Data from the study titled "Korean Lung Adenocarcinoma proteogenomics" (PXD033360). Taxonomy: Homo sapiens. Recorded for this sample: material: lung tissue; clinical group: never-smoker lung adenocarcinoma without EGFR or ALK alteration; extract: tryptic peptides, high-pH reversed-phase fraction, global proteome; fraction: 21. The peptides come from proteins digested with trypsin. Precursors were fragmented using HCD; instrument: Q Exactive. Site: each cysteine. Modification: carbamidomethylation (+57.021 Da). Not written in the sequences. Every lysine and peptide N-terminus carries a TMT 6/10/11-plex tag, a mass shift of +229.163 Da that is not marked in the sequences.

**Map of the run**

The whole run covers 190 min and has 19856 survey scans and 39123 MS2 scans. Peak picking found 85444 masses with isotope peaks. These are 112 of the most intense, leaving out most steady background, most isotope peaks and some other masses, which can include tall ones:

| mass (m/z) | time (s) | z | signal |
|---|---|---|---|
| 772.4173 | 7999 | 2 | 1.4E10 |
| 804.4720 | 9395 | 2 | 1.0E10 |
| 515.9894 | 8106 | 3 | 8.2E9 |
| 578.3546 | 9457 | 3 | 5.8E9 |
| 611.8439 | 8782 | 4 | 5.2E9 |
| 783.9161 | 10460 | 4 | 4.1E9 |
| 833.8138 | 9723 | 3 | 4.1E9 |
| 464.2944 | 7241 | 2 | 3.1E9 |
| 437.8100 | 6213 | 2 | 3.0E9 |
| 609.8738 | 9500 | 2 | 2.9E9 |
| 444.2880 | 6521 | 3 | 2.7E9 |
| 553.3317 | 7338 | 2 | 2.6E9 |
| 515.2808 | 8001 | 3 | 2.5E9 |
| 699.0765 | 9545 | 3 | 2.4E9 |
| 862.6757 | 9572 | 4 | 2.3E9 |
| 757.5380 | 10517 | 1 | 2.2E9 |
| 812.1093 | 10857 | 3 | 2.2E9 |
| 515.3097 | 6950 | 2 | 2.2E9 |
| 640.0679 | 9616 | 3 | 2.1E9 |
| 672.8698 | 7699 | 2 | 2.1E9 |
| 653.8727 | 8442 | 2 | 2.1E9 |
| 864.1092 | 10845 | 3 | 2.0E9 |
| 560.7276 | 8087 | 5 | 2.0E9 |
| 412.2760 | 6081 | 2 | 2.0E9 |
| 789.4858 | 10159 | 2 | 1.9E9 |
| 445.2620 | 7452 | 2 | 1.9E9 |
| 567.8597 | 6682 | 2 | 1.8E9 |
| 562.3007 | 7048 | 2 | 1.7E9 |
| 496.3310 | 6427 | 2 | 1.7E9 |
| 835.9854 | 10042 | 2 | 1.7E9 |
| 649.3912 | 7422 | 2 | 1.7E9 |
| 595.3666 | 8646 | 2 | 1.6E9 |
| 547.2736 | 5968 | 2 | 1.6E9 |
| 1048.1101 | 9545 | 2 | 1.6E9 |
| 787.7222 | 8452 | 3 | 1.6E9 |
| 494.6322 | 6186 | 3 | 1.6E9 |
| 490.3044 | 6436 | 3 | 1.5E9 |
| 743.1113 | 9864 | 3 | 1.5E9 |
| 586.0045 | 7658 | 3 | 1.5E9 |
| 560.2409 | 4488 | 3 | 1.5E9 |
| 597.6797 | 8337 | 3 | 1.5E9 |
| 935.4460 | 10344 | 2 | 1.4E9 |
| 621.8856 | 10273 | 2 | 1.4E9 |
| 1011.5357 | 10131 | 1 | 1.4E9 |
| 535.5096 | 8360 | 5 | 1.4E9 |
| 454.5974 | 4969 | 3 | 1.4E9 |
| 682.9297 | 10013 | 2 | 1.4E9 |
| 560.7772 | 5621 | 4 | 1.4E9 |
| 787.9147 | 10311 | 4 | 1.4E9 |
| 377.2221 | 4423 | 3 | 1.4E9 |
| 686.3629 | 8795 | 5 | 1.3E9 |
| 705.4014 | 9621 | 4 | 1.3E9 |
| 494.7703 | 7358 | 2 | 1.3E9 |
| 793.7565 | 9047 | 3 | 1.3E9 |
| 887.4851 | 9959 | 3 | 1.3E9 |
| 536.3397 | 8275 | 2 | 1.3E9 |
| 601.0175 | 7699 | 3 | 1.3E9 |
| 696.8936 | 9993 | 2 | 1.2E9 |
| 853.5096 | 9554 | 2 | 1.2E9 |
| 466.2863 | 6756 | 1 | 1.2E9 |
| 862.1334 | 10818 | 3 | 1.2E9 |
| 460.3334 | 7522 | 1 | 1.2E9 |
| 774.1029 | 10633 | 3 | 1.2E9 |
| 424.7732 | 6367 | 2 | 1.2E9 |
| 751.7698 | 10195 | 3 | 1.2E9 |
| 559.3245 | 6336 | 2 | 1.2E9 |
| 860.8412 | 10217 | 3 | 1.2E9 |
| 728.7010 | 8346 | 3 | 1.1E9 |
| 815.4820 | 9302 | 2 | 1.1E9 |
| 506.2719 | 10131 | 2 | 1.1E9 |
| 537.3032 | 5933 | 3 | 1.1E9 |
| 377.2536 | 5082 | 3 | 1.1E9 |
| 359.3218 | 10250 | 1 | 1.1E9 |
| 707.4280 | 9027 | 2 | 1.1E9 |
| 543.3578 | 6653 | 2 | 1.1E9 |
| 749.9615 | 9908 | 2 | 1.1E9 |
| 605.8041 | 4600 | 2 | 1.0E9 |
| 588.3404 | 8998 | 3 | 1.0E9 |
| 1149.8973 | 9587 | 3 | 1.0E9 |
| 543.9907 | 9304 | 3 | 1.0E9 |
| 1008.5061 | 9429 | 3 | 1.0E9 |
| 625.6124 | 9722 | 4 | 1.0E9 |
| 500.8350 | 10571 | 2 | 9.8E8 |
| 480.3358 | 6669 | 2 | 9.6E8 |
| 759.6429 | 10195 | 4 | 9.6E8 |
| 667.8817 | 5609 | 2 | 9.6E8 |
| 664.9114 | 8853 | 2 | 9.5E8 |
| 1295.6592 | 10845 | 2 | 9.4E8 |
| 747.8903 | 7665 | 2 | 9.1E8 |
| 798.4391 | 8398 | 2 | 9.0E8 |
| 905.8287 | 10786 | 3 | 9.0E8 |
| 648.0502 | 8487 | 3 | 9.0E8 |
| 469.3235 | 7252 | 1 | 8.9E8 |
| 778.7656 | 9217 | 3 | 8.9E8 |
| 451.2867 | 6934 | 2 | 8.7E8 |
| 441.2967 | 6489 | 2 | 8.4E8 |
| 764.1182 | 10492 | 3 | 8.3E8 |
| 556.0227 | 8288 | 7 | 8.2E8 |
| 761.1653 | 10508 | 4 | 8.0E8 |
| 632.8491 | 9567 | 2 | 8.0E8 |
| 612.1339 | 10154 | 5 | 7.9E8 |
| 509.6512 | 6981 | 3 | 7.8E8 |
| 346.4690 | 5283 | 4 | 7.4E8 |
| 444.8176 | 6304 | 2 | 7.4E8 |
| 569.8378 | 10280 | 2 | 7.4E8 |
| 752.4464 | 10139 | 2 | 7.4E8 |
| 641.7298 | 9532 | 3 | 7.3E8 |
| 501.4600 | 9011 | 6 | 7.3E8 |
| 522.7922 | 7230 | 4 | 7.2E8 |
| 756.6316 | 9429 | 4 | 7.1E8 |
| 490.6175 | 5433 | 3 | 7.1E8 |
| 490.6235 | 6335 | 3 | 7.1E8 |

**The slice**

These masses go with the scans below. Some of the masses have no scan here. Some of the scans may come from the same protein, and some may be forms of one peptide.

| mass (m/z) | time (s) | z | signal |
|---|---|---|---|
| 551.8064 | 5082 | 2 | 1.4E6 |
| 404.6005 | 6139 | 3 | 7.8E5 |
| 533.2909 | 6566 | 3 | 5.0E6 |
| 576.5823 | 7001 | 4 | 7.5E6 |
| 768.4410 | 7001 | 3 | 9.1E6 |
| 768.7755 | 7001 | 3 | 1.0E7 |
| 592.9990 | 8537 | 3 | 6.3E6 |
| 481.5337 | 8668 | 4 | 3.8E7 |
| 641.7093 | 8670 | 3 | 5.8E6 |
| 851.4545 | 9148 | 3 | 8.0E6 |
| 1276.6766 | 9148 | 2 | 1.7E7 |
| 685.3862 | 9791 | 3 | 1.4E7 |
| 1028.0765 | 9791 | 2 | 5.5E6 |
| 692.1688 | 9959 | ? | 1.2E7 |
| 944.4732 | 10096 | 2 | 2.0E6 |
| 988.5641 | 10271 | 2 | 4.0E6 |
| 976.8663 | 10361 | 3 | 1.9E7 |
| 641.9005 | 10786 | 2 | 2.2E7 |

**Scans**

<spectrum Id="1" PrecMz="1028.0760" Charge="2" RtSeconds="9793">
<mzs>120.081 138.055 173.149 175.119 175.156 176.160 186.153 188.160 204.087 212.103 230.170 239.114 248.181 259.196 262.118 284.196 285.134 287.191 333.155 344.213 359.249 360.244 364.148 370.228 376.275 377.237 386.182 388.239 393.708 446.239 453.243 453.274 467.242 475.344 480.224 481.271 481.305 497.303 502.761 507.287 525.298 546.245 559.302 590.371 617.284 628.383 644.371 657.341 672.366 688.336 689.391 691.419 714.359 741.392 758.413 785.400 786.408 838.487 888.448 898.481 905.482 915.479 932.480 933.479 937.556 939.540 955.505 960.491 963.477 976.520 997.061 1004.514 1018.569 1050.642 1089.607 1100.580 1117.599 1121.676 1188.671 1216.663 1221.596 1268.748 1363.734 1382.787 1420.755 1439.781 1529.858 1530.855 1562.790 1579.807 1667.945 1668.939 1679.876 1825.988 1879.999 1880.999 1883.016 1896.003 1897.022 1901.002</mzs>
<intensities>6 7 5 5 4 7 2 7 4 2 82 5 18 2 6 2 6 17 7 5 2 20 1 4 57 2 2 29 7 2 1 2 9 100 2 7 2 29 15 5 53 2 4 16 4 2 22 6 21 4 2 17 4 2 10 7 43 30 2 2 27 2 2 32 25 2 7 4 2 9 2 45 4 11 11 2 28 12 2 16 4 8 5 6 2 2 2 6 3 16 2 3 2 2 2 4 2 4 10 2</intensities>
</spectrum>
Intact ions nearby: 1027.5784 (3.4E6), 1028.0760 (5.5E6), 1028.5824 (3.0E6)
Proposed peptide: GTHFNFAIVFTDVK via the M+1 peak (firm, 99%)
Assignments: [(376.28, "y1"), (475.34, "y2"), (590.37, "y3"), (691.42, "y4"), (838.49, "y5"), (937.56, "y6"), (1050.64, "y7"), (1121.68, "y8"), (1268.75, "y9"), (1382.79, "y10"), (1529.86, "y11"), (287.19, "b1"), (388.24, "b2"), (525.30, "b3"), (672.37, "b4"), (786.41, "b5"), (933.48, "b6"), (1004.51, "b7"), (502.76, "b7++"), (1117.60, "b8"), (559.30, "b8++"), (1216.66, "b9"), (1363.73, "b10"), (1579.81, "b12"), (359.25, "y1-NH3"), (370.23, "b2-H2O"), (507.29, "b3-H2O"), (1100.58, "b8-NH3"), (1562.79, "b12-NH3"), (259.20, "a1"), (360.24, "a2"), (497.30, "a3"), (644.37, "a4"), (758.41, "a5"), (905.48, "a6"), (976.52, "a7"), (1089.61, "a8"), (1188.67, "a9"), (1018.57, "p-H2O++"), (239.11, "int TH"), (262.12, "int FN"), (284.20, "int AIV"), (285.13, "int HF"), (333.16, "int NFA"), (364.15, "int FTD"), (386.18, "int THF"), (446.24, "int NFAI"), (480.22, "int FNFA"), (546.25, "int HFNF"), (120.08, "immonium F"), (230.17, "cleaved tag"), (1530.86, "y11 M+1")]

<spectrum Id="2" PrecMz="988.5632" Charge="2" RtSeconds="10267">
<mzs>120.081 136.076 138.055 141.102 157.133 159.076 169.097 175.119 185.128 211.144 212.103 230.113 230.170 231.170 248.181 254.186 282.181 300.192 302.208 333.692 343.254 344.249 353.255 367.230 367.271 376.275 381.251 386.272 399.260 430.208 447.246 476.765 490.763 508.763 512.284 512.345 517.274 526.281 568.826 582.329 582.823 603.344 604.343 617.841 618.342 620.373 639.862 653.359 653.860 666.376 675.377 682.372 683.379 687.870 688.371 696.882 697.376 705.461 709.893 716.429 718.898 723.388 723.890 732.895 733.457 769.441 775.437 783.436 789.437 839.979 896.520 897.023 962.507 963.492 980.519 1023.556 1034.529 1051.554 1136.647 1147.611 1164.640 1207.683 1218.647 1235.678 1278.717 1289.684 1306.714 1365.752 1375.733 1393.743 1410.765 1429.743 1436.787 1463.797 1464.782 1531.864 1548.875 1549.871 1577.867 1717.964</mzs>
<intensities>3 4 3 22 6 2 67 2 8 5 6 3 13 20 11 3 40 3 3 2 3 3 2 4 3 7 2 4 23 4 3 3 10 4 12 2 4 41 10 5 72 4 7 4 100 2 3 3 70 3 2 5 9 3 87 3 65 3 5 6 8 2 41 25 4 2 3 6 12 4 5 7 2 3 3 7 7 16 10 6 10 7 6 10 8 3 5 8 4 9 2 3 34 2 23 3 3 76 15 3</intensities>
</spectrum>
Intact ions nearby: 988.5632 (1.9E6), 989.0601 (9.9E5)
Proposed peptide: RYAICSALAASALPALV (firm, 99%)
Assignments: [(231.17, "y2"), (302.21, "y3"), (399.26, "y4"), (512.35, "y5"), (386.27, "b1"), (620.37, "b3"), (733.46, "b4"), (980.52, "b6"), (1051.55, "b7"), (1164.64, "b8"), (582.82, "b8++"), (1235.68, "b9"), (618.34, "b9++"), (1306.71, "b10"), (653.86, "b10++"), (1393.74, "b11"), (697.38, "b11++"), (1464.78, "b12"), (732.90, "b12++"), (1577.87, "b13"), (789.44, "b13++"), (381.25, "y4-H2O"), (603.34, "b3-NH3"), (716.43, "b4-NH3"), (962.51, "b6-H2O"), (963.49, "b6-NH3"), (1034.53, "b7-NH3"), (1147.61, "b8-NH3"), (1218.65, "b9-NH3"), (1289.68, "b10-NH3"), (1375.73, "b11-H2O"), (688.37, "b11-H2O++"), (723.89, "b12-H2O++"), (705.46, "a4"), (1023.56, "a7"), (1136.65, "a8"), (1207.68, "a9"), (1278.72, "a10"), (1365.75, "a11"), (1436.79, "a12"), (1549.87, "a13"), (141.10, "int PA-CO"), (157.13, "int AI-CO"), (159.08, "int SA"), (169.10, "int PA"), (185.13, "int AI"), (211.14, "int LP"), (212.10, "int AAS-H2O"), (230.11, "int AAS"), (282.18, "int ALP"), (136.08, "immonium Y"), (230.17, "cleaved tag")]

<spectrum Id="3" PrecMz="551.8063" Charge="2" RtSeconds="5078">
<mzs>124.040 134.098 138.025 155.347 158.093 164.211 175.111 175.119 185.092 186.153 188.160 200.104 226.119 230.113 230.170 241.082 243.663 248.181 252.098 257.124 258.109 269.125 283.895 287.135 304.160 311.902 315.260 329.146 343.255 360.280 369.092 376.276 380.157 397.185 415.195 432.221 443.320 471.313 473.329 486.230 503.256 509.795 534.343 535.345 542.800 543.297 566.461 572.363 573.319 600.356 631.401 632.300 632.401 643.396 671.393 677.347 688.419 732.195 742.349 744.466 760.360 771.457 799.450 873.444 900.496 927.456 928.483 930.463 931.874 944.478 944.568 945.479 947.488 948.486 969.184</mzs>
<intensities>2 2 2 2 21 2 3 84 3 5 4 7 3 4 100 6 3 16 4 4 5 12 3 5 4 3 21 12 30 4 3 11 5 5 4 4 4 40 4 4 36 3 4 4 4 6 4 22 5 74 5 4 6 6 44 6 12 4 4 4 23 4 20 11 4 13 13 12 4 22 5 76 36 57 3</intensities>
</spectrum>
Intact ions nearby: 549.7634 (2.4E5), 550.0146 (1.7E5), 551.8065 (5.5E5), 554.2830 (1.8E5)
Proposed peptide: LQEAQER (firm, 99%)
Assignments: [(175.12, "y1"), (304.16, "y2"), (432.22, "y3"), (503.26, "y4"), (632.30, "y5"), (760.36, "y6"), (343.26, "b1"), (471.31, "b2"), (600.36, "b3"), (671.39, "b4"), (799.45, "b5"), (158.09, "y1-NH3"), (287.14, "y2-NH3"), (415.20, "y3-NH3"), (486.23, "y4-NH3"), (742.35, "y6-H2O"), (315.26, "a1"), (443.32, "a2"), (572.36, "a3"), (643.40, "a4"), (771.46, "a5"), (542.80, "p-H2O++"), (543.30, "p-NH3++"), (200.10, "int AQ"), (230.11, "int QE-CO"), (258.11, "int QE"), (329.15, "int QEA"), (230.17, "cleaved tag")]

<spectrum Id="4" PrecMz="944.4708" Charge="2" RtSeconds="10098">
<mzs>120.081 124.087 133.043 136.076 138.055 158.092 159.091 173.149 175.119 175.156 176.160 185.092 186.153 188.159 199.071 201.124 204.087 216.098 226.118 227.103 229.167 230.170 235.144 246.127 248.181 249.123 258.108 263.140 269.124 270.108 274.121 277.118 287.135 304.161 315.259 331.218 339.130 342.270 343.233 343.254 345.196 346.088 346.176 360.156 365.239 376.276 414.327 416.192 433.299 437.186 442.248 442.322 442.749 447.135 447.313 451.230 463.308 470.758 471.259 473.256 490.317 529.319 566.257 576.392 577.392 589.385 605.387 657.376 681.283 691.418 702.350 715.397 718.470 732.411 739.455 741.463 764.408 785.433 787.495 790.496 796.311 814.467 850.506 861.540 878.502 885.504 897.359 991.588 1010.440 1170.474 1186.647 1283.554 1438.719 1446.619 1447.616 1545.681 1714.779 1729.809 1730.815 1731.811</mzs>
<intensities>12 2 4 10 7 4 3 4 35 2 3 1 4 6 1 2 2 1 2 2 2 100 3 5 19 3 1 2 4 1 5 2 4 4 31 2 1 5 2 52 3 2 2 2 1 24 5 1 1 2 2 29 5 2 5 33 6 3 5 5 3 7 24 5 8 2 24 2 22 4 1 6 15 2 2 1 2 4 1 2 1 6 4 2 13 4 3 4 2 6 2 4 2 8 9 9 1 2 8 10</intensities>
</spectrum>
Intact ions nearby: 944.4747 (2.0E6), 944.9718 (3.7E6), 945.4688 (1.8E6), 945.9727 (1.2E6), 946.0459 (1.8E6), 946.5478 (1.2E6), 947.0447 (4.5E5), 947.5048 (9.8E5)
Proposed peptide: IVYLCITDDDFER (firm, 99%)
Assignments: [(175.12, "y1"), (304.16, "y2"), (451.23, "y3"), (566.26, "y4"), (681.28, "y5"), (796.31, "y6"), (897.36, "y7"), (1010.44, "y8"), (1170.47, "y9"), (1283.55, "y10"), (1446.62, "y11"), (1545.68, "y12"), (343.25, "b1"), (442.32, "b2"), (605.39, "b3"), (718.47, "b4"), (878.50, "b5"), (991.59, "b6"), (158.09, "y1-NH3"), (287.14, "y2-NH3"), (315.26, "a1"), (414.33, "a2"), (577.39, "a3"), (850.51, "a5"), (235.14, "int VY-CO"), (246.13, "int LC-CO"), (249.12, "int FE-CO"), (263.14, "int VY"), (274.12, "int LC"), (277.12, "int FE"), (346.09, "int DDD"), (437.19, "int YLC"), (447.14, "int TDDD"), (120.08, "immonium F"), (133.04, "immonium C(cam)"), (136.08, "immonium Y"), (230.17, "cleaved tag"), (1447.62, "y11 M+1")]

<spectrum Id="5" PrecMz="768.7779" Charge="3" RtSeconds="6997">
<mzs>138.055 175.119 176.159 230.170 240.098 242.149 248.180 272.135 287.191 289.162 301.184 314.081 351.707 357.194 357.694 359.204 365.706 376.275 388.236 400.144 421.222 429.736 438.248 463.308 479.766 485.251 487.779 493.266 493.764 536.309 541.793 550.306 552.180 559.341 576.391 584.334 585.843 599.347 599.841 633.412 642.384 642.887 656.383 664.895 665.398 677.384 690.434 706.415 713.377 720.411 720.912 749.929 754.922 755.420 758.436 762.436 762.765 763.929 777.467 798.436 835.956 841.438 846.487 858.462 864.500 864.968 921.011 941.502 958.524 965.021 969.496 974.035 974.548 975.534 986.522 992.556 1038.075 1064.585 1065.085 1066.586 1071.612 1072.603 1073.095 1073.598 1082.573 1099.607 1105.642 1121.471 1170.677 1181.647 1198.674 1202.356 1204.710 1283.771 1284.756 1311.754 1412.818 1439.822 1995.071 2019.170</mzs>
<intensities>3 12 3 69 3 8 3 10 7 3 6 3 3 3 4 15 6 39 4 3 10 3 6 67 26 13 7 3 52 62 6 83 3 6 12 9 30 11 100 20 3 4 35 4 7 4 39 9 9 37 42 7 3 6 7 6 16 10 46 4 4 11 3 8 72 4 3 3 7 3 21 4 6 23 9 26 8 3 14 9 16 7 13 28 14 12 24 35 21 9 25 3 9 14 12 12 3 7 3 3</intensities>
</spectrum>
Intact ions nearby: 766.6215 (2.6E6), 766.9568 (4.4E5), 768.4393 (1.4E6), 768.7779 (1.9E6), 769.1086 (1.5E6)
Proposed peptide: GTGREQQIVIQSSGGLSK via the M+1 peak (firm, 99%)
Assignments: [(376.28, "y1"), (463.31, "y2"), (576.39, "y3"), (633.41, "y4"), (690.43, "y5"), (777.47, "y6"), (864.50, "y7"), (992.56, "y8"), (1105.64, "y9"), (1204.71, "y10"), (287.19, "b1"), (388.24, "b2"), (301.18, "b4++"), (365.71, "b5++"), (858.46, "b6"), (429.74, "b6++"), (986.52, "b7"), (493.76, "b7++"), (1099.61, "b8"), (550.31, "b8++"), (1198.67, "b9"), (599.84, "b9++"), (1311.75, "b10"), (656.38, "b10++"), (1439.82, "b11"), (720.41, "b11++"), (763.93, "b12++"), (835.96, "b14++"), (921.01, "b16++"), (846.49, "y7-H2O"), (974.55, "y8-H2O"), (975.53, "y8-NH3"), (487.78, "y8-H2O++"), (584.33, "b4-NH3"), (713.38, "b5-NH3"), (357.19, "b5-NH3++"), (841.44, "b6-NH3"), (421.22, "b6-NH3++"), (969.50, "b7-NH3"), (485.25, "b7-NH3++"), (1082.57, "b8-NH3"), (541.79, "b8-NH3++"), (1181.65, "b9-NH3"), (754.92, "b12-H2O++"), (755.42, "b12-NH3++"), (798.44, "b13-H2O++"), (958.52, "a7"), (1071.61, "a8"), (1170.68, "a9"), (1283.77, "a10"), (762.44, "p-H2O+++"), (762.77, "p-NH3+++"), (242.15, "int QI"), (230.17, "cleaved tag"), (357.69, "b5-NH3++ M+1"), (720.91, "b11++ M+1")]

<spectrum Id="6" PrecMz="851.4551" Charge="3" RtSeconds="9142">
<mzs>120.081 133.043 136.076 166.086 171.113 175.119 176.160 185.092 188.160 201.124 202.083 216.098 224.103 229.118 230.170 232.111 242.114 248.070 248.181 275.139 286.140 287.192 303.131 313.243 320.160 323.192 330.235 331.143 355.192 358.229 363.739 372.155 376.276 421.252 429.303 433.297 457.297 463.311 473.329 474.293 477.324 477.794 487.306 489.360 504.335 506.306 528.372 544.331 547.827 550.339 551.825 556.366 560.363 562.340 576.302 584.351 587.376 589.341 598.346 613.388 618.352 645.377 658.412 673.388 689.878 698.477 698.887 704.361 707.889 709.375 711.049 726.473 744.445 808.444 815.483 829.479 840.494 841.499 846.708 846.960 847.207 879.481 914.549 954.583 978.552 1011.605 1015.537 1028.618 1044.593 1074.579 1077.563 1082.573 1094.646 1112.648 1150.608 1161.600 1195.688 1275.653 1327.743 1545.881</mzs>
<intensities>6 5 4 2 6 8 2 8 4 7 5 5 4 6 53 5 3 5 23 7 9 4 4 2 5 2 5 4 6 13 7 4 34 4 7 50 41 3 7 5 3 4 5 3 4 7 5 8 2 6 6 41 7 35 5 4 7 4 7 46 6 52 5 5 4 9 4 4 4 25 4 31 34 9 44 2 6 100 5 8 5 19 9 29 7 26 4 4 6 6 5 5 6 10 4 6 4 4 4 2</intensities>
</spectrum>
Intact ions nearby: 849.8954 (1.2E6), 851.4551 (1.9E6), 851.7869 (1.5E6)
Proposed peptide: GAVVGIDLGTTNSCVAVM[Oxidation]EGK (firm, 99%)
Assignments: [(376.28, "y1"), (433.30, "y2"), (562.34, "y3"), (709.38, "y4"), (355.19, "y4++"), (808.44, "y5"), (879.48, "y6"), (978.55, "y7"), (287.19, "b1"), (358.23, "b2"), (457.30, "b3"), (556.37, "b4"), (613.39, "b5"), (726.47, "b6"), (841.50, "b7"), (954.58, "b8"), (1011.61, "b9"), (1112.65, "b10"), (1327.74, "b12"), (544.33, "y3-H2O"), (645.38, "y4-CH4SO"), (323.19, "y4-CH4SO++"), (744.45, "y5-CH4SO"), (815.48, "y6-CH4SO"), (914.55, "y7-CH4SO"), (1074.58, "y8-CH4SO"), (1275.65, "y10-CH4SO"), (1094.65, "b10-H2O"), (1195.69, "b11-H2O"), (330.24, "a2"), (429.30, "a3"), (528.37, "a4"), (698.48, "a6"), (171.11, "int AV"), (201.12, "int ID-CO"), (202.08, "int NS"), (216.10, "int TN"), (229.12, "int ID"), (248.07, "int SC"), (286.14, "int GID"), (303.13, "int TNS"), (331.14, "int CVA"), (133.04, "immonium C(cam)"), (230.17, "cleaved tag")]

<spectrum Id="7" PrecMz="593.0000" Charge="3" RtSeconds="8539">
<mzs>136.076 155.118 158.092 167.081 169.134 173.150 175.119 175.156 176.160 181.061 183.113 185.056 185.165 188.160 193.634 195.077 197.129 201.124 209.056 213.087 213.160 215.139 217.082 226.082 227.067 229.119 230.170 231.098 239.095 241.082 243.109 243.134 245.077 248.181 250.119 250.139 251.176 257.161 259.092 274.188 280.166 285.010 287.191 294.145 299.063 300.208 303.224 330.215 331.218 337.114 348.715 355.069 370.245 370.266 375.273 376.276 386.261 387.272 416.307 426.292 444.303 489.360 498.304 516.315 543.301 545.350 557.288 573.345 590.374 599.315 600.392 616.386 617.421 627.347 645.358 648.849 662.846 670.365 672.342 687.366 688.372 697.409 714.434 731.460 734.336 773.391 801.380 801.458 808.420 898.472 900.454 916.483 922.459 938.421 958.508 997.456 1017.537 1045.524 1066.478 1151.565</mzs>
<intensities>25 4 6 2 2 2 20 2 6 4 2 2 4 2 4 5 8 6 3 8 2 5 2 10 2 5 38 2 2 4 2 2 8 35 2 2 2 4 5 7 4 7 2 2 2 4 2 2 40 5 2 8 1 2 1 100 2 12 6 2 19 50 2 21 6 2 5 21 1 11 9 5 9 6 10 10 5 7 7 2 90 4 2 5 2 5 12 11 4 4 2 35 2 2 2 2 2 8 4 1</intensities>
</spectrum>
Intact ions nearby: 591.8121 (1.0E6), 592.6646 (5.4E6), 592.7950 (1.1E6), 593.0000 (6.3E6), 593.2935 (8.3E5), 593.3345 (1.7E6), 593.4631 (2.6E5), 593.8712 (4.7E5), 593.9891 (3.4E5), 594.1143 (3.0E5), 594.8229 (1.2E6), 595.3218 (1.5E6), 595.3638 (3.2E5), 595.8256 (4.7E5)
Proposed peptide: TIEDLDENQLK via the M+1 peak (firm, 99%)
Assignments: [(376.28, "y1"), (489.36, "y2"), (617.42, "y3"), (731.46, "y4"), (331.22, "b1"), (444.30, "b2"), (573.35, "b3"), (688.37, "b4"), (801.46, "b5"), (916.48, "b6"), (1045.52, "b7"), (600.39, "y3-NH3"), (714.43, "y4-NH3"), (958.51, "y6-NH3"), (426.29, "b2-H2O"), (670.37, "b4-H2O"), (898.47, "b6-H2O"), (303.22, "a1"), (416.31, "a2"), (545.35, "a3"), (1017.54, "a7"), (201.12, "int DL-CO"), (215.14, "int IE-CO"), (217.08, "int ED-CO"), (227.07, "int ED-H2O"), (229.12, "int DL"), (243.11, "int NQ"), (243.13, "int IE"), (245.08, "int ED"), (230.17, "cleaved tag")]

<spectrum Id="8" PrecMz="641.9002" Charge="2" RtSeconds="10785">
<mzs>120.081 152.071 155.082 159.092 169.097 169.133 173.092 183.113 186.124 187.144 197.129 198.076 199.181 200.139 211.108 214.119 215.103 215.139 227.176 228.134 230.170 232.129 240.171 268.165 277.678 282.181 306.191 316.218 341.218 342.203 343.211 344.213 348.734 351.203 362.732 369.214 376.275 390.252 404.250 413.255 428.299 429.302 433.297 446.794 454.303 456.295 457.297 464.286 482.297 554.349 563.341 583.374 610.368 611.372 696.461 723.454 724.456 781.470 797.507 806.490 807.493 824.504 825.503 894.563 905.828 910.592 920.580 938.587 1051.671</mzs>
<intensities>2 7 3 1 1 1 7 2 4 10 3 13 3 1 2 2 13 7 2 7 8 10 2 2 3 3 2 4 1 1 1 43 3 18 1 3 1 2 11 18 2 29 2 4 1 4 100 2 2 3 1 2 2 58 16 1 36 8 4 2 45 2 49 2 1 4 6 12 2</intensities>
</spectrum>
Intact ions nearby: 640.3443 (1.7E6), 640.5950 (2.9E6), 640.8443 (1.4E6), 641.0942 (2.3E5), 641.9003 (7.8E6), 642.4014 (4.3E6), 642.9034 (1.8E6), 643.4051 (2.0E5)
Proposed peptide: NIPGITLLNV (firm, 99%)
Assignments: [(232.13, "y2"), (344.21, "b1"), (457.30, "b2"), (554.35, "b3"), (611.37, "b4"), (724.46, "b5"), (825.50, "b6"), (938.59, "b7"), (1051.67, "b8"), (214.12, "y2-H2O"), (215.10, "y2-NH3"), (807.49, "b6-H2O"), (920.58, "b7-H2O"), (316.22, "a1"), (429.30, "a2"), (583.37, "a4"), (696.46, "a5"), (797.51, "a6"), (910.59, "a7"), (155.08, "int PG"), (187.14, "int IT-CO"), (197.13, "int IT-H2O"), (199.18, "int LL-CO"), (200.14, "int LN-CO"), (215.14, "int IT"), (227.18, "int LL"), (228.13, "int LN"), (268.17, "int IPG"), (341.22, "int LLN"), (369.21, "int PGIT"), (482.30, "int PGITL"), (230.17, "cleaved tag")]

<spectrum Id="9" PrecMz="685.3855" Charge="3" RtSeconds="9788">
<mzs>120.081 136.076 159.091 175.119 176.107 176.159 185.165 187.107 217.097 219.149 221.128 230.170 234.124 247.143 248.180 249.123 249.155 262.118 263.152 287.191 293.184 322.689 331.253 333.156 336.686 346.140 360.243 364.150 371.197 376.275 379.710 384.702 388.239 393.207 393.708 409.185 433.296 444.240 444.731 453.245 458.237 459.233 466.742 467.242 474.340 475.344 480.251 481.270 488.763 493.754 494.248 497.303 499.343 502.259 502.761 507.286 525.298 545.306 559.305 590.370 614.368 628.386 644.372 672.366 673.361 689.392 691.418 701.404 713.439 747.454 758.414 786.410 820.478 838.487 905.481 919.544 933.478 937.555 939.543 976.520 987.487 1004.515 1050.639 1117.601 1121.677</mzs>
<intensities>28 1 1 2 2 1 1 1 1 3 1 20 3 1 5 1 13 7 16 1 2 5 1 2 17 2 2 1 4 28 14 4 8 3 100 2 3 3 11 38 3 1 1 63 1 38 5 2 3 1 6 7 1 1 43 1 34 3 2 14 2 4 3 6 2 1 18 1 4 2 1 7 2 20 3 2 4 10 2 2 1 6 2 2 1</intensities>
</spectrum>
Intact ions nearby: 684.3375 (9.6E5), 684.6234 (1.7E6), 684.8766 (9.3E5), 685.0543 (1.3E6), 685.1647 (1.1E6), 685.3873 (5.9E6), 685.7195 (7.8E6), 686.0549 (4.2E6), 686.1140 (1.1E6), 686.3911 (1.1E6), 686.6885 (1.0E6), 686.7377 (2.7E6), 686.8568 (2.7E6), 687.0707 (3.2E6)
Proposed peptide: GTHFNFAIVFTDVK (firm, 99%)
Assignments: [(376.28, "y1"), (475.34, "y2"), (590.37, "y3"), (691.42, "y4"), (838.49, "y5"), (937.56, "y6"), (1050.64, "y7"), (1121.68, "y8"), (287.19, "b1"), (388.24, "b2"), (525.30, "b3"), (263.15, "b3++"), (672.37, "b4"), (336.69, "b4++"), (786.41, "b5"), (393.71, "b5++"), (933.48, "b6"), (467.24, "b6++"), (1004.52, "b7"), (502.76, "b7++"), (1117.60, "b8"), (559.31, "b8++"), (820.48, "y5-H2O"), (919.54, "y6-H2O"), (507.29, "b3-H2O"), (384.70, "b5-H2O++"), (458.24, "b6-H2O++"), (987.49, "b7-NH3"), (493.75, "b7-H2O++"), (494.25, "b7-NH3++"), (673.36, "b10-H2O++"), (360.24, "a2"), (497.30, "a3"), (644.37, "a4"), (758.41, "a5"), (905.48, "a6"), (976.52, "a7"), (219.15, "int VF-CO"), (221.13, "int FT-CO"), (234.12, "int FN-CO"), (247.14, "int VF"), (249.12, "int FT"), (262.12, "int FN"), (333.16, "int NFA"), (346.14, "int FTD-H2O"), (364.15, "int FTD"), (409.19, "int FNF"), (120.08, "immonium F"), (230.17, "cleaved tag")]

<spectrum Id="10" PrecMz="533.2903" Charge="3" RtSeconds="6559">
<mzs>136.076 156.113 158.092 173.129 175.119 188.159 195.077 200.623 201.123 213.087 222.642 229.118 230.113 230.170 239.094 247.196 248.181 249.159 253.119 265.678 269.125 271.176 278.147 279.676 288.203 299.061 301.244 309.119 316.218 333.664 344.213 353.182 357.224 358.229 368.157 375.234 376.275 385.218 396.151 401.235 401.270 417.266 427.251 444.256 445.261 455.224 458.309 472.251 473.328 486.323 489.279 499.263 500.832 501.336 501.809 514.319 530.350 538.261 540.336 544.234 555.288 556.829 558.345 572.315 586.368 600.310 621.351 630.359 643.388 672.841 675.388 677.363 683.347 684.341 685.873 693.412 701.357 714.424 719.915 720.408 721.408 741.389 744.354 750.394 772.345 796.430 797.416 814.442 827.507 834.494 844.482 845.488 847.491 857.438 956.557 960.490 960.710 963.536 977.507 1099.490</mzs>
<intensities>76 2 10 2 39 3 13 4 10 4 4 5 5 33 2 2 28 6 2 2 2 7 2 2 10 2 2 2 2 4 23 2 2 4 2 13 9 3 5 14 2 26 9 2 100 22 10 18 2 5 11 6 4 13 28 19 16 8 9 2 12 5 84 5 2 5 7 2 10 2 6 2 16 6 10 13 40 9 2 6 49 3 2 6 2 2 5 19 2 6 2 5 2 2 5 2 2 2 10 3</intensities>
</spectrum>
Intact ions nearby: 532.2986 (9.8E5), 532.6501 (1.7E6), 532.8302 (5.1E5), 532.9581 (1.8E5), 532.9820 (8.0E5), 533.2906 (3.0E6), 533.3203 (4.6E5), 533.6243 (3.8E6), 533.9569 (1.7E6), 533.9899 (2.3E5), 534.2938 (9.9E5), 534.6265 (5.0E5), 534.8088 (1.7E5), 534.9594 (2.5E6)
Proposed peptide: NTLYLQM[Oxidation]NSLR (firm, 98%)
Assignments: [(175.12, "y1"), (288.20, "y2"), (375.23, "y3"), (489.28, "y4"), (344.21, "b1"), (445.26, "b2"), (558.35, "b3"), (721.41, "b4"), (834.49, "b5"), (158.09, "y1-NH3"), (271.18, "y2-NH3"), (357.22, "y3-H2O"), (472.25, "y4-NH3"), (572.32, "y5-CH4SO"), (427.25, "b2-H2O"), (540.34, "b3-H2O"), (316.22, "a1"), (417.27, "a2"), (530.35, "a3"), (693.41, "a4"), (173.13, "int SL-CO"), (201.12, "int SL"), (136.08, "immonium Y"), (230.17, "cleaved tag")]

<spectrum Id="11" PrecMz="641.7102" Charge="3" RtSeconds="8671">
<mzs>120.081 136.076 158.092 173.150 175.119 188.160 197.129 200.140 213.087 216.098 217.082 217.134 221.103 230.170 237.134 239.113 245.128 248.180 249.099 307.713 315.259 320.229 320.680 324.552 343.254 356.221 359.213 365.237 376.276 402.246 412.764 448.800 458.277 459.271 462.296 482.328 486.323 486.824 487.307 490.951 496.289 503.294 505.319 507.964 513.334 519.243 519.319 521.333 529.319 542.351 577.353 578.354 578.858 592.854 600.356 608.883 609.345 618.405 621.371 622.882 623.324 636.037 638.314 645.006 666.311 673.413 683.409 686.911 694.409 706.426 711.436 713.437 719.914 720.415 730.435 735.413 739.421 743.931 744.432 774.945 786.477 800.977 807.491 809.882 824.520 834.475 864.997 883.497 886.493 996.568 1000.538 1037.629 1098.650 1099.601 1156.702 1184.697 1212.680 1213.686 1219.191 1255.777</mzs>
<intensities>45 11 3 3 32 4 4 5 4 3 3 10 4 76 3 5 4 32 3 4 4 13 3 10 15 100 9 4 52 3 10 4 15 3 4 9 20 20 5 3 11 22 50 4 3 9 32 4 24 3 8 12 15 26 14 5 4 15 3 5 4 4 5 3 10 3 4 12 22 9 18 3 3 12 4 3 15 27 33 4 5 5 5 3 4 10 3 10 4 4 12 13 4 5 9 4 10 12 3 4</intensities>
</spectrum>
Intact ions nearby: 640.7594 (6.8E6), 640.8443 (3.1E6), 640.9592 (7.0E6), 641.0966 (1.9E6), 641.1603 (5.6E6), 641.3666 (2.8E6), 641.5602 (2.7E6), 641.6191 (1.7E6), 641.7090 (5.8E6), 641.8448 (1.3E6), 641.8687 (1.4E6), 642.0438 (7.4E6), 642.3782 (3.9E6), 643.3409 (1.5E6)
Proposed peptide: IRPDIVNFVHTNLR (firm, 99%)
Assignments: [(175.12, "y1"), (402.25, "y3"), (503.29, "y4"), (320.68, "y5++"), (739.42, "y6"), (886.49, "y7"), (1000.54, "y8"), (1099.60, "y9"), (1212.68, "y10"), (343.25, "b1"), (711.44, "b4"), (356.22, "b4++"), (824.52, "b5"), (412.76, "b5++"), (462.30, "b6++"), (1037.63, "b7"), (519.32, "b7++"), (1184.70, "b8"), (592.85, "b8++"), (158.09, "y1-NH3"), (623.32, "y5-NH3"), (482.33, "b2-NH3"), (694.41, "b4-NH3"), (807.49, "b5-NH3"), (315.26, "a1"), (1156.70, "a8"), (636.04, "p-NH3+++"), (120.08, "immonium F"), (230.17, "cleaved tag"), (1213.69, "y10 M+1")]

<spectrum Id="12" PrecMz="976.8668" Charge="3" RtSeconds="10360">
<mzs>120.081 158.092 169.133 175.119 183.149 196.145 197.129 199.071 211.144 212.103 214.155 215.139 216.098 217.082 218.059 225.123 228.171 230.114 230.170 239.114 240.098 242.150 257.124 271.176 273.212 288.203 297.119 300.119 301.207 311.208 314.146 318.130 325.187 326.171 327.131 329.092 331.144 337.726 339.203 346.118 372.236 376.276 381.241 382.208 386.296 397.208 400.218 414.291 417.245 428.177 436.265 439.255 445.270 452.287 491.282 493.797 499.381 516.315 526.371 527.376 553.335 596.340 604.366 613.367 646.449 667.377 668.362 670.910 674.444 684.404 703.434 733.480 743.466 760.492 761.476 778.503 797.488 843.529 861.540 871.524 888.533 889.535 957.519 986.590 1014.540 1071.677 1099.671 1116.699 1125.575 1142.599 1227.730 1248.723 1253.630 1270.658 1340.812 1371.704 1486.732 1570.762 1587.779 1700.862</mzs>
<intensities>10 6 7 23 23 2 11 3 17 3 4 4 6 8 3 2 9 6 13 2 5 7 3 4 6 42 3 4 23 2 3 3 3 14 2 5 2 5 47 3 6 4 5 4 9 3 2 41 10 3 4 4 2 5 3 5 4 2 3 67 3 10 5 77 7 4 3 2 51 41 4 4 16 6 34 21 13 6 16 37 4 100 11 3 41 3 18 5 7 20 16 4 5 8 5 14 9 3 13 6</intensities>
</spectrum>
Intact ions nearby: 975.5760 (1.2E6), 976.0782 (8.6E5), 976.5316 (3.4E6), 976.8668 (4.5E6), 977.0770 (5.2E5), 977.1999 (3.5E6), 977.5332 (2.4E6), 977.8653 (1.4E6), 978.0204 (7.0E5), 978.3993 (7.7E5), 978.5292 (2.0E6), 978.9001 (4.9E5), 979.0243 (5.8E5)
Proposed peptide: AILFSQPLQITDTQQGCIAPVELR via the M+1 peak (firm, 99%)
Assignments: [(175.12, "y1"), (288.20, "y2"), (417.25, "y3"), (516.32, "y4"), (613.37, "y5"), (684.40, "y6"), (797.49, "y7"), (957.52, "y8"), (1014.54, "y9"), (1142.60, "y10"), (1270.66, "y11"), (1371.70, "y12"), (1486.73, "y13"), (1587.78, "y14"), (1700.86, "y15"), (301.21, "b1"), (414.29, "b2"), (527.38, "b3"), (674.44, "b4"), (761.48, "b5"), (889.54, "b6"), (986.59, "b7"), (1099.67, "b8"), (1227.73, "b9"), (1340.81, "b10"), (158.09, "y1-NH3"), (271.18, "y2-NH3"), (400.22, "y3-NH3"), (596.34, "y5-NH3"), (667.38, "y6-NH3"), (1125.58, "y10-NH3"), (1253.63, "y11-NH3"), (1570.76, "y14-NH3"), (743.47, "b5-H2O"), (871.52, "b6-H2O"), (273.21, "a1"), (386.30, "a2"), (499.38, "a3"), (646.45, "a4"), (733.48, "a5"), (861.54, "a6"), (1071.68, "a8"), (169.13, "int PV-CO"), (183.15, "int PL-CO"), (197.13, "int PV"), (199.07, "int TD-H2O"), (211.14, "int PL"), (212.10, "int TQ-H2O"), (214.16, "int LQ-CO"), (215.14, "int IT"), (216.10, "int SQ"), (217.08, "int TD"), (218.06, "int GC"), (230.11, "int TQ"), (242.15, "int LQ"), (257.12, "int QQ"), (300.12, "int TDT-H2O"), (314.15, "int QQG"), (318.13, "int TDT"), (326.17, "int PVE"), (331.14, "int GCI"), (339.20, "int QPL"), (346.12, "int QGC"), (397.21, "int APVE"), (439.26, "int PVEL"), (452.29, "int PLQI"), (553.34, "int PLQIT"), (668.36, "int PLQITD"), (120.08, "immonium F"), (230.17, "cleaved tag")]

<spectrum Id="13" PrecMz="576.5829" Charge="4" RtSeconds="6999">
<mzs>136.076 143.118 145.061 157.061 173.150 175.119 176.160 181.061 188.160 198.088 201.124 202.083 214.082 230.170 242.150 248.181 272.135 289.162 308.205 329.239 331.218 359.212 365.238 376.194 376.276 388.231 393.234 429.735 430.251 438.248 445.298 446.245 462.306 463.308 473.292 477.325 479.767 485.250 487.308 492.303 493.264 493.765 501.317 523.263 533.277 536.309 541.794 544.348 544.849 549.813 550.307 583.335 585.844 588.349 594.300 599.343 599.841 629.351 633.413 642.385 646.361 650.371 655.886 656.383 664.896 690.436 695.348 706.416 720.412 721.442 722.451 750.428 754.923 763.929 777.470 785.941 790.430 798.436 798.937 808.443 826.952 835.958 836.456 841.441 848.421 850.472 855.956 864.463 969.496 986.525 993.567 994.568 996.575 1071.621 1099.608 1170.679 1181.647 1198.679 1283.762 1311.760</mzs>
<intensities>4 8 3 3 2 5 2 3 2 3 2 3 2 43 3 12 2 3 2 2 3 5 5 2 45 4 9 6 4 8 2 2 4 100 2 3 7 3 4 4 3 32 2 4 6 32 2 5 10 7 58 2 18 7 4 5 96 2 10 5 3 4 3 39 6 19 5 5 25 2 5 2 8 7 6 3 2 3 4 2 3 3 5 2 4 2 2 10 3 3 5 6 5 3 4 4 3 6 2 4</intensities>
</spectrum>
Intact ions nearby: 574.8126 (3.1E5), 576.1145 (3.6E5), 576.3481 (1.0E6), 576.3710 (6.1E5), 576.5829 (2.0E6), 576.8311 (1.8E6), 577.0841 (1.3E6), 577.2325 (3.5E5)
Proposed peptide: GTGREQQIVIQSSGGLSK (firm, 99%)
Assignments: [(376.28, "y1"), (463.31, "y2"), (633.41, "y4"), (690.44, "y5"), (777.47, "y6"), (429.74, "b6++"), (986.53, "b7"), (493.77, "b7++"), (1099.61, "b8"), (550.31, "b8++"), (1198.68, "b9"), (599.84, "b9++"), (1311.76, "b10"), (656.38, "b10++"), (720.41, "b11++"), (763.93, "b12++"), (835.96, "b14++"), (864.46, "b15++"), (445.30, "y2-H2O"), (308.21, "y4-H2O++"), (841.44, "b6-NH3"), (969.50, "b7-NH3"), (485.25, "b7-NH3++"), (541.79, "b8-NH3++"), (1181.65, "b9-NH3"), (754.92, "b12-H2O++"), (798.44, "b13-H2O++"), (798.94, "b13-NH3++"), (826.95, "b14-H2O++"), (855.96, "b15-NH3++"), (1170.68, "a9"), (1283.76, "a10"), (145.06, "int SG"), (201.12, "int LS"), (202.08, "int SGG"), (242.15, "int QI"), (230.17, "cleaved tag"), (836.46, "b14++ M+1")]

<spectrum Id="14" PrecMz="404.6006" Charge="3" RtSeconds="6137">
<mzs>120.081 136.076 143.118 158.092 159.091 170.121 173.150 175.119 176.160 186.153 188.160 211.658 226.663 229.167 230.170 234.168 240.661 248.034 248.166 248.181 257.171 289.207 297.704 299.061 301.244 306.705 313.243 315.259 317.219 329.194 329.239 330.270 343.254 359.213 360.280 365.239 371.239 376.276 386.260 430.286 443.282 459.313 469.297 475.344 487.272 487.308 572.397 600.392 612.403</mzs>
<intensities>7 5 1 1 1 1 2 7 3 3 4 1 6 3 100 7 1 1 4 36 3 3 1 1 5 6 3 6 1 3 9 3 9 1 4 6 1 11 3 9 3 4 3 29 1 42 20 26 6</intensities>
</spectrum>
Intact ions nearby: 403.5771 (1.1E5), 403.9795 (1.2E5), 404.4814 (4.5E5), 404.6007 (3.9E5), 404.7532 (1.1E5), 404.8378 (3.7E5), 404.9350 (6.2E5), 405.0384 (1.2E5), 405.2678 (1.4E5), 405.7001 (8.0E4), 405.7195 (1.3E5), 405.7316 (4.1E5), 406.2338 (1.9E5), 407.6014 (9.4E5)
Proposed peptide: no confident match

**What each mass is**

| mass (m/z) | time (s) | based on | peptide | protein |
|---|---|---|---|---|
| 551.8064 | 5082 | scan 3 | LQEAQER | CDC42BPG |
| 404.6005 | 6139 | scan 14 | unlabelled | - |
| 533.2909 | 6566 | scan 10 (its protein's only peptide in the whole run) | NTLYLQM[Oxidation]NSLR | IGHV3-53 (or a close relative) (rests on one peptide) |
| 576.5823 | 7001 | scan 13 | GTGREQQIVIQSSGGLSK | HSPA9 |
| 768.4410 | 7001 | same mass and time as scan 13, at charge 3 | GTGREQQIVIQSSGGLSK | HSPA9 |
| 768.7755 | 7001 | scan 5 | GTGREQQIVIQSSGGLSK via the M+1 peak | HSPA9 |
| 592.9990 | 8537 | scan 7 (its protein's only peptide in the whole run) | TIEDLDENQLK via the M+1 peak | ARMT1 (rests on one peptide) |
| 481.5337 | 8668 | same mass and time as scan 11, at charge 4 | IRPDIVNFVHTNLR | RPL4 |
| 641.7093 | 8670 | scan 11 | IRPDIVNFVHTNLR | RPL4 |
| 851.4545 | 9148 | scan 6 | GAVVGIDLGTTNSCVAVM[Oxidation]EGK | HSPA9 |
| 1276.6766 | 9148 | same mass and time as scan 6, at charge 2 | GAVVGIDLGTTNSCVAVM[Oxidation]EGK | HSPA9 |
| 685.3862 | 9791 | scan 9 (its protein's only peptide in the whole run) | GTHFNFAIVFTDVK | SAP18 (rests on one peptide) |
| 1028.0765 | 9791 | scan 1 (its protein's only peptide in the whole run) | GTHFNFAIVFTDVK via the M+1 peak | SAP18 (rests on one peptide) |
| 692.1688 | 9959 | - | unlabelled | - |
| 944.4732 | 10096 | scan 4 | IVYLCITDDDFER | VAMP7 |
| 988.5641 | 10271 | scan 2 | RYAICSALAASALPALV | RPL4 |
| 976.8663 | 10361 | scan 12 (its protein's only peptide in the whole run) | AILFSQPLQITDTQQGCIAPVELR via the M+1 peak | NHLRC2 (rests on one peptide) |
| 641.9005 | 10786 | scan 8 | NIPGITLLNV | RPL4 |

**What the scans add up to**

- Scans 2, 8 and 11: 3 peptides of Large ribosomal subunit protein uL4 (RPL4, P36578). These scans cover residues 32-45, 121-137 and 223-232 of its 427 residues.
- Scans 5, 6 and 13: 2 peptides of Stress-70 protein, mitochondrial (HSPA9, P38646). These scans cover residues 53-73 and 538-555 of its 679 residues.